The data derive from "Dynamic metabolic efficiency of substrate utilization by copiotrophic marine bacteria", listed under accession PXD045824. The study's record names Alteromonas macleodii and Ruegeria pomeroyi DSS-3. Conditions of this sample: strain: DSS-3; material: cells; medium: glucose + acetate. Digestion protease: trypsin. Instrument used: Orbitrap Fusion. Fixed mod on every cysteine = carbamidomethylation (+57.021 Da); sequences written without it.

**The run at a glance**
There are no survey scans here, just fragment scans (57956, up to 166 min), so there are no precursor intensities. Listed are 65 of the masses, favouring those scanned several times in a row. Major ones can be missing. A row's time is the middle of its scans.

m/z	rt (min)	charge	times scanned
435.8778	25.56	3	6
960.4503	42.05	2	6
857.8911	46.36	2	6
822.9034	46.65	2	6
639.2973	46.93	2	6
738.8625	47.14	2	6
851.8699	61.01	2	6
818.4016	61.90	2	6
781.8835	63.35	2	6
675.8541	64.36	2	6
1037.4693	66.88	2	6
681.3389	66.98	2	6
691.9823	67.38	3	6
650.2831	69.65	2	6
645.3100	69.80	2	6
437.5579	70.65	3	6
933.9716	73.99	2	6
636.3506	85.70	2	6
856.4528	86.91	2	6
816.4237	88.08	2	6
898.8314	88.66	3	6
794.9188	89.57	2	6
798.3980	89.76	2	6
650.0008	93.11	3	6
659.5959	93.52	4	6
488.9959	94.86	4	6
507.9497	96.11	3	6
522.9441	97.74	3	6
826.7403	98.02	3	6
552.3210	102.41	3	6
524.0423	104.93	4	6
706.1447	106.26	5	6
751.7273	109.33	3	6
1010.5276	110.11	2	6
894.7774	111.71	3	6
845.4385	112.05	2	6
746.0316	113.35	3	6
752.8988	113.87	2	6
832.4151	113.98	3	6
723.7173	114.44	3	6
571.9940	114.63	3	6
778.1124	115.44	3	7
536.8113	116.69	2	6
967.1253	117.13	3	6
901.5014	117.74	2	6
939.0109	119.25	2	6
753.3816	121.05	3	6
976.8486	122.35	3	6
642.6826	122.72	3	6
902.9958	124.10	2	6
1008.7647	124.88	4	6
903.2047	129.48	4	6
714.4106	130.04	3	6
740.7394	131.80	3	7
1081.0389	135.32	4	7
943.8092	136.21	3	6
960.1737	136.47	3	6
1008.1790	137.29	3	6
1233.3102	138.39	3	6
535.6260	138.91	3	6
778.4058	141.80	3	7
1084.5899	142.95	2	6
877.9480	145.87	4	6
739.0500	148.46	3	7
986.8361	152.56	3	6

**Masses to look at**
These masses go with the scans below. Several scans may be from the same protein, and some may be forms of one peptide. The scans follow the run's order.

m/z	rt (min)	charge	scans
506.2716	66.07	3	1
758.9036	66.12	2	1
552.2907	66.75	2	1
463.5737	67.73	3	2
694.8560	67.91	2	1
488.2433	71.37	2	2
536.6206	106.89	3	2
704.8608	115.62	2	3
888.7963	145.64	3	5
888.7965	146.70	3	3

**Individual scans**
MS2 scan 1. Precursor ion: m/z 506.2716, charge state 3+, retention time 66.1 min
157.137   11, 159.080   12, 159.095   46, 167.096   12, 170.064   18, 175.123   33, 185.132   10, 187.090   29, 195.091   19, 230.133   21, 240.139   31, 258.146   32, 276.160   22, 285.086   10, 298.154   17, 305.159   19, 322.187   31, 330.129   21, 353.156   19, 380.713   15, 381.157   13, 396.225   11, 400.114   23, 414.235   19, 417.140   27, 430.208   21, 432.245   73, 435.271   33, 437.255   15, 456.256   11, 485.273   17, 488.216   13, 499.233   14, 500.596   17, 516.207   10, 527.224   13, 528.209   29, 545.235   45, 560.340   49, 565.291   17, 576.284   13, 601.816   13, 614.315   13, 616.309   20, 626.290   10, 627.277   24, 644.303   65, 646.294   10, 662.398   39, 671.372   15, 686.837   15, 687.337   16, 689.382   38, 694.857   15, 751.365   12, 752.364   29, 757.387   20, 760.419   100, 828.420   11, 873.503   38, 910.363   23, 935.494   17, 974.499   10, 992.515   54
Match: KWDDVLAEKGVEK
Certainty: 0.99
Peaks accounted for:
157.137   11 [?], 159.080   12 [?], 159.095   46 [?], 167.096   12 [?], 170.064   18 [?], 175.123   33 [?], 185.132   10 [?], 187.090   29 [?], 195.091   19 [?], 230.133   21 [?], 240.139   31 [?], 258.146   32 [y2-H2O], 276.160   22 [?], 285.086   10 [?], 298.154   17 [b2-NH3], 305.159   19 [?], 322.187   31 [?], 330.129   21 [internal DDV], 353.156   19 [?], 380.713   15 [y7++], 381.157   13 [?], 396.225   11 [?], 400.114   23 [?], 414.235   19 [y4-H2O], 417.140   27 [internal WDD], 430.208   21 [b3], 432.245   73 [y4], 435.271   33 [?], 437.255   15 [y8++], 456.256   11 [?], 485.273   17 [?], 488.216   13 [?], 499.233   14 [?], 500.596   17 [p-NH3+++], 516.207   10 [internal WDDV], 527.224   13 [b4-H2O], 528.209   29 [b4-NH3], 545.235   45 [b4], 560.340   49 [y5], 565.291   17 [?], 576.284   13 [?], 601.816   13 [y11++], 614.315   13 [?], 616.309   20 [a5], 626.290   10 [b5-H2O], 627.277   24 [b5-NH3], 644.303   65 [b5], 646.294   10 [?], 662.398   39 [?], 671.372   15 [y6-H2O], 686.837   15 [?], 687.337   16 [?], 689.382   38 [y6], 694.857   15 [y12++], 751.365   12 [?], 752.364   29 [?], 757.387   20 [b6], 760.419   100 [y7], 828.420   11 [b7], 873.503   38 [y8], 910.363   23 [?], 935.494   17 [?], 974.499   10 [?], 992.515   54 [?]
Another precursor seems to contribute: AADAGHGGTDGVALFR, 3+, precursor 505.58. Ions: y2 322.187, y3 435.271, y6 662.398, b11 910.363, y9 935.494, y10 992.515

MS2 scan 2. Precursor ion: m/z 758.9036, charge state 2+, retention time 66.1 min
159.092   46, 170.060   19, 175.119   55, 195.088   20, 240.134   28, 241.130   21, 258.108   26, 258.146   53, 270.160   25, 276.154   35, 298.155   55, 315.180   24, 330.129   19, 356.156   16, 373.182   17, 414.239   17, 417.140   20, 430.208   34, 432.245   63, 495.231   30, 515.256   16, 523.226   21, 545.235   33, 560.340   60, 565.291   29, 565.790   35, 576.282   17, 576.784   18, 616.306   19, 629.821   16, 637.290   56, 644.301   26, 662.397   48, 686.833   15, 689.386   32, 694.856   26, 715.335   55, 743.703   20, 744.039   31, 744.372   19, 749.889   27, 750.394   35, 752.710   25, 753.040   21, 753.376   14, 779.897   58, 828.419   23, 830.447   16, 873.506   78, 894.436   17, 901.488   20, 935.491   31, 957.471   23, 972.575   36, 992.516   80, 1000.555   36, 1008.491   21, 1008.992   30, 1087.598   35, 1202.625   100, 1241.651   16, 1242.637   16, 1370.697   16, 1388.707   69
Same neutral mass as scan 1, at another charge and at about the same time. Recurring here: scan 1's b4, b5, b7, y4, y5, y6, y8 and y12++.
Match: KWDDVLAEKGVEK
Certainty: 0.99
Peaks accounted for:
159.092   46 [immonium W], 170.060   19 [?], 175.119   55 [?], 195.088   20 [?], 240.134   28 [?], 241.130   21 [?], 258.108   26 [?], 258.146   53 [y2-H2O], 270.160   25 [?], 276.154   35 [y2], 298.155   55 [b2-NH3], 315.180   24 [b2], 330.129   19 [internal DDV], 356.156   16 [?], 373.182   17 [?], 414.239   17 [y4-H2O], 417.140   20 [internal WDD], 430.208   34 [b3], 432.245   63 [y4], 495.231   30 [?], 515.256   16 [?], 523.226   21 [?], 545.235   33 [b4], 560.340   60 [y5], 565.291   29 [?], 565.790   35 [?], 576.282   17 [?], 576.784   18 [?], 616.306   19 [a5], 629.821   16 [?], 637.290   56 [?], 644.301   26 [b5], 662.397   48 [?], 686.833   15 [?], 689.386   32 [y6], 694.856   26 [y12++], 715.335   55 [?], 743.703   20 [?], 744.039   31 [?], 744.372   19 [?], 749.889   27 [p-H2O++], 750.394   35 [p-NH3++], 752.710   25 [?], 753.040   21 [?], 753.376   14 [?], 779.897   58 [?], 828.419   23 [b7], 830.447   16 [?], 873.506   78 [y8], 894.436   17 [?], 901.488   20 [?], 935.491   31 [?], 957.471   23 [b8], 972.575   36 [y9], 992.516   80 [?], 1000.555   36 [?], 1008.491   21 [?], 1008.992   30 [?], 1087.598   35 [y10], 1202.625   100 [y11], 1241.651   16 [b11], 1242.637   16 [?], 1370.697   16 [b12], 1388.707   69 [y12]
Another precursor seems to contribute: AADAGHGGTDGVALFR, 2+, precursor 757.87. Ions: y1 175.119, b3 258.108, b6 523.226, y6 662.397, y9 935.491, y10 992.516

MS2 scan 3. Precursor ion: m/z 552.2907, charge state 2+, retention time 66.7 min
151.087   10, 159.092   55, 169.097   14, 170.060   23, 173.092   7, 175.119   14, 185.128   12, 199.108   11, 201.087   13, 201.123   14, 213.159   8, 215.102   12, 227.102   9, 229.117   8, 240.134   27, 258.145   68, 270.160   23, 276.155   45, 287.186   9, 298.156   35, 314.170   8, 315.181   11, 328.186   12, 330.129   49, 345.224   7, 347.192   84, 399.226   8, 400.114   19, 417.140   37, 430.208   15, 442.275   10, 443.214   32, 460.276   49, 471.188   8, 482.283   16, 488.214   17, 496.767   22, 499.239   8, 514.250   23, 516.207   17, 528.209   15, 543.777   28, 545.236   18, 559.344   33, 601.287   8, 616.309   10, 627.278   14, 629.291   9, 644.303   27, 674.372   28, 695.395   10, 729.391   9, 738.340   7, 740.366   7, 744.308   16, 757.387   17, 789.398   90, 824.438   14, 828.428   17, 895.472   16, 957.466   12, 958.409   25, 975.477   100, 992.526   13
Relative to scan 2, the neutral mass is about 413.23 Da lighter. The peaks in common include scan 2's b2, b3, b4, b5, b7, b8 and y2. Moved by the same mass: scan 2's y8 to 460.276 (y4 here), y9 to 559.344 (y5 here), y10 to 674.372 (y6 here), y11 to 789.398 (y7 here), y12 to 975.477 (y8 here).
Match: KWDDVLAEK
Certainty: 0.99
Peaks accounted for:
151.087   10 [?], 159.092   55 [immonium W], 169.097   14 [?], 170.060   23 [?], 173.092   7 [internal AE-CO], 175.119   14 [?], 185.128   12 [internal LA], 199.108   11 [?], 201.087   13 [internal AE], 201.123   14 [?], 213.159   8 [internal VL], 215.102   12 [internal DV], 227.102   9 [?], 229.117   8 [?], 240.134   27 [?], 258.145   68 [y2-H2O], 270.160   23 [?], 276.155   45 [y2], 287.186   9 [a2], 298.156   35 [b2-NH3], 314.170   8 [internal LAE], 315.181   11 [b2], 328.186   12 [internal DVL], 330.129   49 [internal DDV], 345.224   7 [?], 347.192   84 [y3], 399.226   8 [internal DVLA], 400.114   19 [?], 417.140   37 [internal WDD], 430.208   15 [b3], 442.275   10 [?], 443.214   32 [internal DDVL], 460.276   49 [y4], 471.188   8 [?], 482.283   16 [?], 488.214   17 [?], 496.767   22 [?], 499.239   8 [?], 514.250   23 [?], 516.207   17 [internal WDDV], 528.209   15 [b4-NH3], 543.777   28 [p-NH3++], 545.236   18 [b4], 559.344   33 [y5], 601.287   8 [?], 616.309   10 [a5], 627.278   14 [b5-NH3], 629.291   9 [?], 644.303   27 [b5], 674.372   28 [y6], 695.395   10 [?], 729.391   9 [a6], 738.340   7 [?], 740.366   7 [b6-NH3], 744.308   16 [?], 757.387   17 [b6], 789.398   90 [y7], 824.438   14 [?], 828.428   17 [b7], 895.472   16 [?], 957.466   12 [b8], 958.409   25 [?], 975.477   100 [y8], 992.526   13 [?]
Another precursor seems to contribute: GSCRGPEVDIAAPAENVHVAR, 4+, precursor 552.03. Ions: y1 175.119, y3 345.224, y4 482.283, y6 695.395, b7 744.308, y7 824.438, y8 895.472, b9 958.409, y9 992.526

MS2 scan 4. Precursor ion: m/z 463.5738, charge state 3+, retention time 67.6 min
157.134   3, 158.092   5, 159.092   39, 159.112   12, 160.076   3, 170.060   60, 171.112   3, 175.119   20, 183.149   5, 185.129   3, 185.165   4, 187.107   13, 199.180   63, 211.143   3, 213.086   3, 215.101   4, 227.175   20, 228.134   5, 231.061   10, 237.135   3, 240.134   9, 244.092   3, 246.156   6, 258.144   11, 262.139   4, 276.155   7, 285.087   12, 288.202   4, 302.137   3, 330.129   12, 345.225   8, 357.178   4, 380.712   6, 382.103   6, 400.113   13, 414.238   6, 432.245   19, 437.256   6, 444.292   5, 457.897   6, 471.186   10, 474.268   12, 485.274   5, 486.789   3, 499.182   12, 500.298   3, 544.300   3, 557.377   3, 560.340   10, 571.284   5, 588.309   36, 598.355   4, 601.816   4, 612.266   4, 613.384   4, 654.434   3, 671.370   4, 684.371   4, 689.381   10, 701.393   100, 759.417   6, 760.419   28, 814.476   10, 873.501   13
Against scan 2, this peptide measures about 128.09 Da lighter. Shared peaks include scan 2's y2, y4, y5, y6 and y8.
Match: WDDVLAEKGVEK
Certainty: 0.99
Peaks accounted for:
157.134   3 [?], 158.092   5 [?], 159.092   39 [immonium W], 159.112   12 [?], 160.076   3 [?], 170.060   60 [?], 171.112   3 [?], 175.119   20 [?], 183.149   5 [?], 185.129   3 [?], 185.165   4 [?], 187.107   13 [?], 199.180   63 [?], 211.143   3 [?], 213.086   3 [?], 215.101   4 [?], 227.175   20 [?], 228.134   5 [?], 231.061   10 [?], 237.135   3 [?], 240.134   9 [?], 244.092   3 [?], 246.156   6 [?], 258.144   11 [y2-H2O], 262.139   4 [?], 276.155   7 [y2], 285.087   12 [?], 288.202   4 [?], 302.137   3 [?], 330.129   12 [internal DDV], 345.225   8 [?], 357.178   4 [?], 380.712   6 [y7++], 382.103   6 [?], 400.113   13 [?], 414.238   6 [y4-H2O], 432.245   19 [y4], 437.256   6 [y8++], 444.292   5 [?], 457.897   6 [p-NH3+++], 471.186   10 [?], 474.268   12 [?], 485.274   5 [?], 486.789   3 [y9++], 499.182   12 [?], 500.298   3 [?], 544.300   3 [y10++], 557.377   3 [?], 560.340   10 [y5], 571.284   5 [?], 588.309   36 [?], 598.355   4 [?], 601.816   4 [y11++], 612.266   4 [?], 613.384   4 [?], 654.434   3 [?], 671.370   4 [y6-H2O], 684.371   4 [?], 689.381   10 [y6], 701.393   100 [?], 759.417   6 [?], 760.419   28 [y7], 814.476   10 [?], 873.501   13 [y8]
Another precursor seems to contribute: LILNEVAR, 2+, precursor 464.29. Ions: y1 175.119, b2 227.175, y2 246.156, y3 345.225, y4 474.268, y5 588.309, y6 701.393, y7 814.476

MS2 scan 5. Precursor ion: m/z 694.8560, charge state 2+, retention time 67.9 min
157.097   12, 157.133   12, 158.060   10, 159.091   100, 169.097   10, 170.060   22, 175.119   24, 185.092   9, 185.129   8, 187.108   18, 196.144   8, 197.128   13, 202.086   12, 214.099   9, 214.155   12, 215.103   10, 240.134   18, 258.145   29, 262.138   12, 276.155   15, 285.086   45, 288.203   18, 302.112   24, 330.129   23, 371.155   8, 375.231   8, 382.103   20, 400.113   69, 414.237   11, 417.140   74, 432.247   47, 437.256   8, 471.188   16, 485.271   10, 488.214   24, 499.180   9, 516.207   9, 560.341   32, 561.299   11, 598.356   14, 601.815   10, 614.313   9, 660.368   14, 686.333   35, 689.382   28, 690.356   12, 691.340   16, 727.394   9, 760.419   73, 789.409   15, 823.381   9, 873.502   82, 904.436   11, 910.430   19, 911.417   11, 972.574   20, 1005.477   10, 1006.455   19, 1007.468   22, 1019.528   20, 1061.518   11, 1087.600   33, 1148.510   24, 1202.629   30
The same neutral mass as scan 4, in a different charge state and at about the same time. Recurring here: scan 4's y2, y4, y5, y6, y7, y8, y8++ and y11++.
Match: WDDVLAEKGVEK
Certainty: 0.99
Peaks accounted for:
157.097   12 [internal GV], 157.133   12 [internal LA-CO], 158.060   10 [?], 159.091   100 [immonium W], 169.097   10 [?], 170.060   22 [?], 175.119   24 [?], 185.092   9 [?], 185.129   8 [internal LA], 187.108   18 [internal DV-CO], 196.144   8 [?], 197.128   13 [?], 202.086   12 [?], 214.099   9 [?], 214.155   12 [?], 215.103   10 [internal DV], 240.134   18 [?], 258.145   29 [y2-H2O], 262.138   12 [?], 276.155   15 [y2], 285.086   45 [?], 288.203   18 [?], 302.112   24 [b2], 330.129   23 [internal DDV], 371.155   8 [?], 375.231   8 [?], 382.103   20 [?], 400.113   69 [?], 414.237   11 [y4-H2O], 417.140   74 [b3], 432.247   47 [y4], 437.256   8 [y8++], 471.188   16 [?], 485.271   10 [?], 488.214   24 [a4], 499.180   9 [?], 516.207   9 [b4], 560.341   32 [y5], 561.299   11 [?], 598.356   14 [?], 601.815   10 [y11++], 614.313   9 [?], 660.368   14 [?], 686.333   35 [?], 689.382   28 [y6], 690.356   12 [?], 691.340   16 [?], 727.394   9 [?], 760.419   73 [y7], 789.409   15 [?], 823.381   9 [?], 873.502   82 [y8], 904.436   11 [?], 910.430   19 [?], 911.417   11 [?], 972.574   20 [y9], 1005.477   10 [?], 1006.455   19 [?], 1007.468   22 [?], 1019.528   20 [?], 1061.518   11 [?], 1087.600   33 [y10], 1148.510   24 [?], 1202.629   30 [y11]

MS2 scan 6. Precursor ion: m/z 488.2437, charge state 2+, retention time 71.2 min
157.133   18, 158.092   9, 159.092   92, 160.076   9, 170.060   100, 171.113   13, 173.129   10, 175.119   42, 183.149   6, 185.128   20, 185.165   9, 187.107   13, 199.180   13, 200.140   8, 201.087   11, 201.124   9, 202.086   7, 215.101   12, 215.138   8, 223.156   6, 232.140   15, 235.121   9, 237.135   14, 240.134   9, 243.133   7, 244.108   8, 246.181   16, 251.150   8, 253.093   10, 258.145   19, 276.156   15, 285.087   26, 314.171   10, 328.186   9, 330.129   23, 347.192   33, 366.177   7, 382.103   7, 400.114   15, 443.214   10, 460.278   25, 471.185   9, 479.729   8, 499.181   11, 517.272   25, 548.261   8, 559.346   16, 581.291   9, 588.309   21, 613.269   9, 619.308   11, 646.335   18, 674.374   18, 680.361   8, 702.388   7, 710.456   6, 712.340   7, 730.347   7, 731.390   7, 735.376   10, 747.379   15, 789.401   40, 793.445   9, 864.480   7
Against scan 3, the neutral mass is about 128.09 Da lighter. Shared peaks include scan 3's y2, y3, y4, y5, y6 and y7.
Match: WDDVLAEK
Certainty: 0.99
Peaks accounted for:
157.133   18 [?], 158.092   9 [?], 159.092   92 [immonium W], 160.076   9 [?], 170.060   100 [?], 171.113   13 [?], 173.129   10 [?], 175.119   42 [?], 183.149   6 [?], 185.128   20 [?], 185.165   9 [?], 187.107   13 [?], 199.180   13 [?], 200.140   8 [?], 201.087   11 [?], 201.124   9 [?], 202.086   7 [?], 215.101   12 [?], 215.138   8 [?], 223.156   6 [?], 232.140   15 [?], 235.121   9 [?], 237.135   14 [?], 240.134   9 [?], 243.133   7 [?], 244.108   8 [?], 246.181   16 [?], 251.150   8 [?], 253.093   10 [?], 258.145   19 [y2-H2O], 276.156   15 [y2], 285.087   26 [?], 314.171   10 [internal LAE], 328.186   9 [internal DVL], 330.129   23 [internal DDV], 347.192   33 [y3], 366.177   7 [?], 382.103   7 [?], 400.114   15 [?], 443.214   10 [internal DDVL], 460.278   25 [y4], 471.185   9 [?], 479.729   8 [p-NH3++], 499.181   11 [?], 517.272   25 [?], 548.261   8 [?], 559.346   16 [y5], 581.291   9 [?], 588.309   21 [?], 613.269   9 [?], 619.308   11 [?], 646.335   18 [?], 674.374   18 [y6], 680.361   8 [?], 702.388   7 [?], 710.456   6 [?], 712.340   7 [?], 730.347   7 [?], 731.390   7 [?], 735.376   10 [?], 747.379   15 [?], 789.401   40 [y7], 793.445   9 [?], 864.480   7 [?]

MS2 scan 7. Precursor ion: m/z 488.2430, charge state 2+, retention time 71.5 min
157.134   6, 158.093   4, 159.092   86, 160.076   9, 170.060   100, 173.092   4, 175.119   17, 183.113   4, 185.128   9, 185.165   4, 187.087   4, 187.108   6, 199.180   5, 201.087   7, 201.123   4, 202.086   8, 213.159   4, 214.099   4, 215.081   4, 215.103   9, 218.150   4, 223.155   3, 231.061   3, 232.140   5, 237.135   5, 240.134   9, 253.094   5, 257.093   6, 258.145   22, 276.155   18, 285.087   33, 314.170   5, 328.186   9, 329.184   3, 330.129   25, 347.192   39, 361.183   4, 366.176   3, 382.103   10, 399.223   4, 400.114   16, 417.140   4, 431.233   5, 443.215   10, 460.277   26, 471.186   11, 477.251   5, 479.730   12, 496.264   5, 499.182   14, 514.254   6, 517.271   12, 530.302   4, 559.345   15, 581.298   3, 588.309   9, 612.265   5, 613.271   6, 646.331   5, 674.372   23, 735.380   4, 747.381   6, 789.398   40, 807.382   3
The same precursor as scan 6 and at about the same time. Shared peaks include that scan's y2, y3, y4, y5, y6 and y7.
Match: WDDVLAEK
Certainty: 0.99
Peaks accounted for:
157.134   6 [?], 158.093   4 [?], 159.092   86 [immonium W], 160.076   9 [?], 170.060   100 [?], 173.092   4 [?], 175.119   17 [?], 183.113   4 [?], 185.128   9 [?], 185.165   4 [?], 187.087   4 [?], 187.108   6 [?], 199.180   5 [?], 201.087   7 [?], 201.123   4 [?], 202.086   8 [?], 213.159   4 [?], 214.099   4 [?], 215.081   4 [?], 215.103   9 [?], 218.150   4 [?], 223.155   3 [?], 231.061   3 [?], 232.140   5 [?], 237.135   5 [?], 240.134   9 [?], 253.094   5 [?], 257.093   6 [?], 258.145   22 [y2-H2O], 276.155   18 [y2], 285.087   33 [?], 314.170   5 [internal LAE], 328.186   9 [internal DVL], 329.184   3 [y3-H2O], 330.129   25 [internal DDV], 347.192   39 [y3], 361.183   4 [?], 366.176   3 [?], 382.103   10 [?], 399.223   4 [internal DVLA], 400.114   16 [?], 417.140   4 [b3], 431.233   5 [?], 443.215   10 [internal DDVL], 460.277   26 [y4], 471.186   11 [?], 477.251   5 [?], 479.730   12 [p-NH3++], 496.264   5 [?], 499.182   14 [?], 514.254   6 [?], 517.271   12 [?], 530.302   4 [?], 559.345   15 [y5], 581.298   3 [?], 588.309   9 [?], 612.265   5 [?], 613.271   6 [?], 646.331   5 [?], 674.372   23 [y6], 735.380   4 [?], 747.381   6 [?], 789.398   40 [y7], 807.382   3 [?]

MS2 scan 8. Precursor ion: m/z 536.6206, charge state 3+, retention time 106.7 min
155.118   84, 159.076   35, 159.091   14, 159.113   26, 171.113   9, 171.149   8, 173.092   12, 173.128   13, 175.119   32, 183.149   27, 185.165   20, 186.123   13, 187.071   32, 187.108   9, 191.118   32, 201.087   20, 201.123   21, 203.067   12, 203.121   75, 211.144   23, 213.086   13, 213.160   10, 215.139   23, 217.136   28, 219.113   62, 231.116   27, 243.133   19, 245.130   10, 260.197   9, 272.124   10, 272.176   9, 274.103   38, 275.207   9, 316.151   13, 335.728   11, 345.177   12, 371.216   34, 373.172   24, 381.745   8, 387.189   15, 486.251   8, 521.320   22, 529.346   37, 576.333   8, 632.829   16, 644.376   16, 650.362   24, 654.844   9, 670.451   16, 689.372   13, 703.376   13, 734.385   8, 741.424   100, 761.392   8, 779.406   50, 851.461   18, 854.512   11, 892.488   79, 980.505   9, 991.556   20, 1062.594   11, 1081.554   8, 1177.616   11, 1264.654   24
Match: VMISDAVLEEFRAK
Certainty: 0.99
Peaks accounted for:
155.118   84 [?], 159.076   35 [?], 159.091   14 [?], 159.113   26 [?], 171.113   9 [?], 171.149   8 [?], 173.092   12 [?], 173.128   13 [?], 175.119   32 [?], 183.149   27 [?], 185.165   20 [?], 186.123   13 [?], 187.071   32 [?], 187.108   9 [?], 191.118   32 [?], 201.087   20 [?], 201.123   21 [y2-NH3], 203.067   12 [?], 203.121   75 [a2], 211.144   23 [?], 213.086   13 [?], 213.160   10 [?], 215.139   23 [?], 217.136   28 [?], 219.113   62 [?], 231.116   27 [b2], 243.133   19 [?], 245.130   10 [?], 260.197   9 [?], 272.124   10 [?], 272.176   9 [?], 274.103   38 [internal SDA], 275.207   9 [?], 316.151   13 [internal ISD], 335.728   11 [?], 345.177   12 [?], 371.216   34 [?], 373.172   24 [internal SDAV], 381.745   8 [?], 387.189   15 [internal ISDA], 486.251   8 [?], 521.320   22 [y4], 529.346   37 [?], 576.333   8 [?], 632.829   16 [y11++], 644.376   16 [?], 650.362   24 [y5], 654.844   9 [?], 670.451   16 [?], 689.372   13 [y12++], 703.376   13 [?], 734.385   8 [?], 741.424   100 [?], 761.392   8 [y6-H2O], 779.406   50 [y6], 851.461   18 [?], 854.512   11 [?], 892.488   79 [y7], 980.505   9 [?], 991.556   20 [y8], 1062.594   11 [y9], 1081.554   8 [?], 1177.616   11 [y10], 1264.654   24 [y11]

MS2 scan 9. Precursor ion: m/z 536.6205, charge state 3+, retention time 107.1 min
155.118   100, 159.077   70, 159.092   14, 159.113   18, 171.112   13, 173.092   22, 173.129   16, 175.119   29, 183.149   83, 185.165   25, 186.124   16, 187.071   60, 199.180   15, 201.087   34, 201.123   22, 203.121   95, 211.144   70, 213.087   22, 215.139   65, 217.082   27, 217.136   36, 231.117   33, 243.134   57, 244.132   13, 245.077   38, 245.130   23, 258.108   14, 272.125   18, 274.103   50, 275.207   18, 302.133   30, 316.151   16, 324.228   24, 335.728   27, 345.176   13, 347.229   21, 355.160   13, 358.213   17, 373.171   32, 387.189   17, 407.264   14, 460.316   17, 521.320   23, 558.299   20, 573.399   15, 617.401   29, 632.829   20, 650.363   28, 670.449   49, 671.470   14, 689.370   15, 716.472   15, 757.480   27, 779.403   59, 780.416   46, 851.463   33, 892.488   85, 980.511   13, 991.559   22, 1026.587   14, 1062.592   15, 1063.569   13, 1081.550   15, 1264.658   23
Same precursor as scan 8 and at about the same time. Shared peaks include that scan's y5, y6, y7, y8, y9, y11, y11++ and y12++.
Match: VMISDAVLEEFRAK
Certainty: 0.99
Peaks accounted for:
155.118   100 [?], 159.077   70 [?], 159.092   14 [?], 159.113   18 [?], 171.112   13 [?], 173.092   22 [?], 173.129   16 [?], 175.119   29 [?], 183.149   83 [?], 185.165   25 [?], 186.124   16 [?], 187.071   60 [?], 199.180   15 [?], 201.087   34 [?], 201.123   22 [y2-NH3], 203.121   95 [a2], 211.144   70 [?], 213.087   22 [?], 215.139   65 [?], 217.082   27 [?], 217.136   36 [?], 231.117   33 [b2], 243.134   57 [?], 244.132   13 [?], 245.077   38 [?], 245.130   23 [?], 258.108   14 [?], 272.125   18 [?], 274.103   50 [internal SDA], 275.207   18 [?], 302.133   30 [?], 316.151   16 [internal ISD], 324.228   24 [?], 335.728   27 [?], 345.176   13 [?], 347.229   21 [?], 355.160   13 [?], 358.213   17 [?], 373.171   32 [internal SDAV], 387.189   17 [internal ISDA], 407.264   14 [?], 460.316   17 [?], 521.320   23 [y4], 558.299   20 [?], 573.399   15 [?], 617.401   29 [?], 632.829   20 [y11++], 650.363   28 [y5], 670.449   49 [?], 671.470   14 [?], 689.370   15 [y12++], 716.472   15 [?], 757.480   27 [?], 779.403   59 [y6], 780.416   46 [?], 851.463   33 [?], 892.488   85 [y7], 980.511   13 [?], 991.559   22 [y8], 1026.587   14 [?], 1062.592   15 [y9], 1063.569   13 [?], 1081.550   15 [?], 1264.658   23 [y11]
Another precursor seems to contribute: DAAEAATEAGFSVDKK, 3+, precursor 537.26. Ions: b2 187.071, b3 258.108, y2 275.207, y8 851.463, y9 980.511, y10 1081.550

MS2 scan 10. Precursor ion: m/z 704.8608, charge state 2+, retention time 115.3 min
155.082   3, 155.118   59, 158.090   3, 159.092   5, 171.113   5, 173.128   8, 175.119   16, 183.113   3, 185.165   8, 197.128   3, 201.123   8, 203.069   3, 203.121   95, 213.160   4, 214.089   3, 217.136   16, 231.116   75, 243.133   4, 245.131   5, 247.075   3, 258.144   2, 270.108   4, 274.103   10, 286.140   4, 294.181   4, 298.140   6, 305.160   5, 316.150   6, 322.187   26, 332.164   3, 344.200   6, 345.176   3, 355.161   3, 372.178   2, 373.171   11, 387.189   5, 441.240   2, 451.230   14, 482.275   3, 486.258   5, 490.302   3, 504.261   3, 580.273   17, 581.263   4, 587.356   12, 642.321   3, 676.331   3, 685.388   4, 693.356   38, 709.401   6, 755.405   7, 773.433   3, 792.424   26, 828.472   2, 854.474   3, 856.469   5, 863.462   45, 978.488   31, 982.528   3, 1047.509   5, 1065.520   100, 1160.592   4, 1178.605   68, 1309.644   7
Relative to scan 9, this peptide measures about 199.13 Da lighter. The peaks in common include that scan's b2. Shifted by that mass: that scan's y4 to 322.187 (y2 here), y5 to 451.230 (y3 here), y6 to 580.273 (y4 here), y7 to 693.356 (y5 here), y8 to 792.424 (y6 here).
Match: VMISDAVLEEFR
Certainty: 0.99
Peaks accounted for:
155.082   3 [?], 155.118   59 [?], 158.090   3 [y1-NH3], 159.092   5 [?], 171.113   5 [internal AV], 173.128   8 [internal IS-CO], 175.119   16 [y1], 183.113   3 [internal IS-H2O], 185.165   8 [internal VL-CO], 197.128   3 [?], 201.123   8 [internal IS], 203.069   3 [?], 203.121   95 [a2], 213.160   4 [internal VL], 214.089   3 [?], 217.136   16 [internal MI-CO], 231.116   75 [b2], 243.133   4 [internal LE], 245.131   5 [internal MI], 247.075   3 [?], 258.144   2 [?], 270.108   4 [?], 274.103   10 [internal SDA], 286.140   4 [internal DAV], 294.181   4 [?], 298.140   6 [internal ISD-H2O], 305.160   5 [y2-NH3], 316.150   6 [internal ISD], 322.187   26 [y2], 332.164   3 [internal MIS], 344.200   6 [b3], 345.176   3 [?], 355.161   3 [?], 372.178   2 [internal LEE], 373.171   11 [internal SDAV], 387.189   5 [internal ISDA], 441.240   2 [?], 451.230   14 [y3], 482.275   3 [?], 486.258   5 [?], 490.302   3 [?], 504.261   3 [?], 580.273   17 [y4], 581.263   4 [?], 587.356   12 [?], 642.321   3 [?], 676.331   3 [y5-NH3], 685.388   4 [?], 693.356   38 [y5], 709.401   6 [?], 755.405   7 [?], 773.433   3 [?], 792.424   26 [y6], 828.472   2 [?], 854.474   3 [?], 856.469   5 [?], 863.462   45 [y7], 978.488   31 [y8], 982.528   3 [?], 1047.509   5 [y9-H2O], 1065.520   100 [y9], 1160.592   4 [y10-H2O], 1178.605   68 [y10], 1309.644   7 [y11]

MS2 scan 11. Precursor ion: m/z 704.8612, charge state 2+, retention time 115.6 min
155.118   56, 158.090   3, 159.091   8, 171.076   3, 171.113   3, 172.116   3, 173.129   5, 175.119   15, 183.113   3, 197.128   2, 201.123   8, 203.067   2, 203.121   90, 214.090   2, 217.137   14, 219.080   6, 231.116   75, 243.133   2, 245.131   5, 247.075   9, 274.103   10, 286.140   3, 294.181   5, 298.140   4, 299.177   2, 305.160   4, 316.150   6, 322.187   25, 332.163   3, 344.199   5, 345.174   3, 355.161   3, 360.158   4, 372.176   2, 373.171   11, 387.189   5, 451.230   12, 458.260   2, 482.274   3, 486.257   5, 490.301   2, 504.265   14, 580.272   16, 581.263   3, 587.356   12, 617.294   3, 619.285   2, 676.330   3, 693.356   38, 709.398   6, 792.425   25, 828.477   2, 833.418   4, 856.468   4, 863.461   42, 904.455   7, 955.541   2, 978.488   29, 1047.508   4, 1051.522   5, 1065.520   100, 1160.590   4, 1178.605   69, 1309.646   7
Same precursor as scan 10 and at about the same time. Shared peaks include that scan's y4, y5, y6, y7, y8, y9, y10 and y11.
Match: VMISDAVLEEFR
Certainty: 0.99
Peaks accounted for:
155.118   56 [?], 158.090   3 [y1-NH3], 159.091   8 [?], 171.076   3 [?], 171.113   3 [internal AV], 172.116   3 [?], 173.129   5 [internal IS-CO], 175.119   15 [y1], 183.113   3 [internal IS-H2O], 197.128   2 [?], 201.123   8 [internal IS], 203.067   2 [internal SD], 203.121   90 [a2], 214.090   2 [?], 217.137   14 [internal MI-CO], 219.080   6 [?], 231.116   75 [b2], 243.133   2 [internal LE], 245.131   5 [internal MI], 247.075   9 [?], 274.103   10 [internal SDA], 286.140   3 [internal DAV], 294.181   5 [?], 298.140   4 [internal ISD-H2O], 299.177   2 [?], 305.160   4 [y2-NH3], 316.150   6 [internal ISD], 322.187   25 [y2], 332.163   3 [internal MIS], 344.199   5 [b3], 345.174   3 [?], 355.161   3 [?], 360.158   4 [?], 372.176   2 [internal LEE], 373.171   11 [internal SDAV], 387.189   5 [internal ISDA], 451.230   12 [y3], 458.260   2 [?], 482.274   3 [?], 486.257   5 [?], 490.301   2 [?], 504.265   14 [?], 580.272   16 [y4], 581.263   3 [?], 587.356   12 [?], 617.294   3 [b6], 619.285   2 [?], 676.330   3 [y5-NH3], 693.356   38 [y5], 709.398   6 [?], 792.425   25 [y6], 828.477   2 [?], 833.418   4 [?], 856.468   4 [?], 863.461   42 [y7], 904.455   7 [?], 955.541   2 [?], 978.488   29 [y8], 1047.508   4 [y9-H2O], 1051.522   5 [?], 1065.520   100 [y9], 1160.590   4 [y10-H2O], 1178.605   69 [y10], 1309.646   7 [y11]
Another precursor seems to contribute: LRPDVQFVEEQWPPVFK, 3+, precursor 705.37. Ions: y2 294.181, b4 482.274, y4 490.301, y5 587.356, b6 709.398, b7 856.468, b8 955.541

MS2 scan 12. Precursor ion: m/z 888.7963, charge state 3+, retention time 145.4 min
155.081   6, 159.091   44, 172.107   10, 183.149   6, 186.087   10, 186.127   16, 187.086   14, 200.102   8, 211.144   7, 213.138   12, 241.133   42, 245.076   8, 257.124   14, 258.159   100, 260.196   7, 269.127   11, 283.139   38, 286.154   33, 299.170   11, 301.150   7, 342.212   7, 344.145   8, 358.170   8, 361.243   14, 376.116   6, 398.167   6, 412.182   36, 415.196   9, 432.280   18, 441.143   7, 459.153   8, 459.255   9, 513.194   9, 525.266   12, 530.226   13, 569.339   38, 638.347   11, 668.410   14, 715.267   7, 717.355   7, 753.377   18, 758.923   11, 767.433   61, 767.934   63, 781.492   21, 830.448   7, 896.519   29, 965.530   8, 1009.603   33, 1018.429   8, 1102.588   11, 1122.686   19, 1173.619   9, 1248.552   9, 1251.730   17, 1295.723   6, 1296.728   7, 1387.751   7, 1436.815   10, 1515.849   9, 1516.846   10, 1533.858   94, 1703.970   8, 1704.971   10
Match: WVEDMTAQGLPGQELLDLVHATLK
Certainty: 0.99
Peaks accounted for:
155.081   6 [internal PG], 159.091   44 [immonium W], 172.107   10 [internal AQ-CO], 183.149   6 [internal LP-CO], 186.087   10 [internal QG], 186.127   16 [?], 187.086   14 [?], 200.102   8 [internal AQ], 211.144   7 [internal LP], 213.138   12 [?], 241.133   42 [?], 245.076   8 [internal ED], 257.124   14 [internal AQG], 258.159   100 [a2], 260.196   7 [y2], 269.127   11 [?], 283.139   38 [internal PGQ], 286.154   33 [b2], 299.170   11 [internal QGL], 301.150   7 [internal TAQ], 342.212   7 [?], 344.145   8 [internal VED], 358.170   8 [internal TAQG], 361.243   14 [y3], 376.116   6 [internal EDM], 398.167   6 [?], 412.182   36 [internal PGQE], 415.196   9 [b3], 432.280   18 [y4], 441.143   7 [?], 459.153   8 [?], 459.255   9 [?], 513.194   9 [?], 525.266   12 [internal PGQEL], 530.226   13 [b4], 569.339   38 [y5], 638.347   11 [internal PGQELL], 668.410   14 [y6], 715.267   7 [?], 717.355   7 [?], 753.377   18 [?], 758.923   11 [y14-NH3++], 767.433   61 [y14++], 767.934   63 [y14++ isotope], 781.492   21 [y7], 830.448   7 [?], 896.519   29 [y8], 965.530   8 [?], 1009.603   33 [y9], 1018.429   8 [b9], 1102.588   11 [?], 1122.686   19 [y10], 1173.619   9 [?], 1248.552   9 [?], 1251.730   17 [y11], 1295.723   6 [?], 1296.728   7 [?], 1387.751   7 [?], 1436.815   10 [y13], 1515.849   9 [y14-H2O], 1516.846   10 [y14-NH3], 1533.858   94 [y14], 1703.970   8 [y16], 1704.971   10 [y16 isotope]

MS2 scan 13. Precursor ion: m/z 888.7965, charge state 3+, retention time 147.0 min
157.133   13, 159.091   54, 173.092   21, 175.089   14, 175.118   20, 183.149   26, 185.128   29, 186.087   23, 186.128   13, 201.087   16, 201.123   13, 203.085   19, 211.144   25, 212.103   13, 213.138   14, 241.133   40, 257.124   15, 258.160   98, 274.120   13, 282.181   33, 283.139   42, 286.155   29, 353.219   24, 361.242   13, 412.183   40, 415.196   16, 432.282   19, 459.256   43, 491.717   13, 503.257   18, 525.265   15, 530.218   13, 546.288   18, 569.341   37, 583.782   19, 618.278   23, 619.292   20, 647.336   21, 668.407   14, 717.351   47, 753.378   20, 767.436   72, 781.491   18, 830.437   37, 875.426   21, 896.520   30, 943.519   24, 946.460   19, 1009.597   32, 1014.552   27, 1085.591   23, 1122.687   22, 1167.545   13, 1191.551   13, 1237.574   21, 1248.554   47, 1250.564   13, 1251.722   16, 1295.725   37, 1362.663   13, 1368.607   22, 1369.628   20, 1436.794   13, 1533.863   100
The same precursor as scan 12, but 2 min later. The peaks in common include that scan's y7, y8, y9, y10, y11, y13, y14 and y14++.
Match: WVEDMTAQGLPGQELLDLVHATLK
Certainty: 0.99
Peaks accounted for:
157.133   13 [?], 159.091   54 [immonium W], 173.092   21 [?], 175.089   14 [?], 175.118   20 [?], 183.149   26 [?], 185.128   29 [?], 186.087   23 [?], 186.128   13 [?], 201.087   16 [?], 201.123   13 [?], 203.085   19 [?], 211.144   25 [?], 212.103   13 [?], 213.138   14 [?], 241.133   40 [?], 257.124   15 [internal AQG], 258.160   98 [a2], 274.120   13 [?], 282.181   33 [?], 283.139   42 [internal PGQ], 286.155   29 [b2], 353.219   24 [?], 361.242   13 [y3], 412.183   40 [internal PGQE], 415.196   16 [b3], 432.282   19 [y4], 459.256   43 [?], 491.717   13 [?], 503.257   18 [?], 525.265   15 [internal PGQEL], 530.218   13 [b4], 546.288   18 [?], 569.341   37 [y5], 583.782   19 [?], 618.278   23 [?], 619.292   20 [?], 647.336   21 [?], 668.407   14 [y6], 717.351   47 [?], 753.378   20 [?], 767.436   72 [y14++], 781.491   18 [y7], 830.437   37 [?], 875.426   21 [?], 896.520   30 [y8], 943.519   24 [y18-NH3++], 946.460   19 [?], 1009.597   32 [y9], 1014.552   27 [?], 1085.591   23 [?], 1122.687   22 [y10], 1167.545   13 [?], 1191.551   13 [?], 1237.574   21 [?], 1248.554   47 [?], 1250.564   13 [?], 1251.722   16 [y11], 1295.725   37 [?], 1362.663   13 [?], 1368.607   22 [?], 1369.628   20 [?], 1436.794   13 [y13], 1533.863   100 [y14]

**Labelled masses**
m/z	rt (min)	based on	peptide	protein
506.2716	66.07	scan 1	KWDDVLAEKGVEK	TRAP dicarboxylate transporter, DctP subunit, putative (Q5LSF4)
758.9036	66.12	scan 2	KWDDVLAEKGVEK	TRAP dicarboxylate transporter, DctP subunit, putative (Q5LSF4)
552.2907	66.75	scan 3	KWDDVLAEK	TRAP dicarboxylate transporter, DctP subunit, putative (Q5LSF4)
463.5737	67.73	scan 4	WDDVLAEKGVEK	TRAP dicarboxylate transporter, DctP subunit, putative (Q5LSF4)
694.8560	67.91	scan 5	WDDVLAEKGVEK	TRAP dicarboxylate transporter, DctP subunit, putative (Q5LSF4)
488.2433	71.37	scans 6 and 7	WDDVLAEK	TRAP dicarboxylate transporter, DctP subunit, putative (Q5LSF4)
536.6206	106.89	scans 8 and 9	VMISDAVLEEFRAK	TRAP dicarboxylate transporter, DctP subunit, putative (Q5LSF4)
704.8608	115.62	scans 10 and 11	VMISDAVLEEFR	TRAP dicarboxylate transporter, DctP subunit, putative (Q5LSF4)
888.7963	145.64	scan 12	WVEDMTAQGLPGQELLDLVHATLK	TRAP dicarboxylate transporter, DctP subunit, putative (Q5LSF4)
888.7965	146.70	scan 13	WVEDMTAQGLPGQELLDLVHATLK	TRAP dicarboxylate transporter, DctP subunit, putative (Q5LSF4)

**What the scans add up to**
- Scans 1, 2, 3, 4, 5, 6, 7, 8, 9, 10, 11, 12 and 13: 7 peptides of TRAP dicarboxylate transporter, DctP subunit, putative (SPO1814, Q5LSF4). These scans cover residues 275-301 and 310-333 of its 338 residues.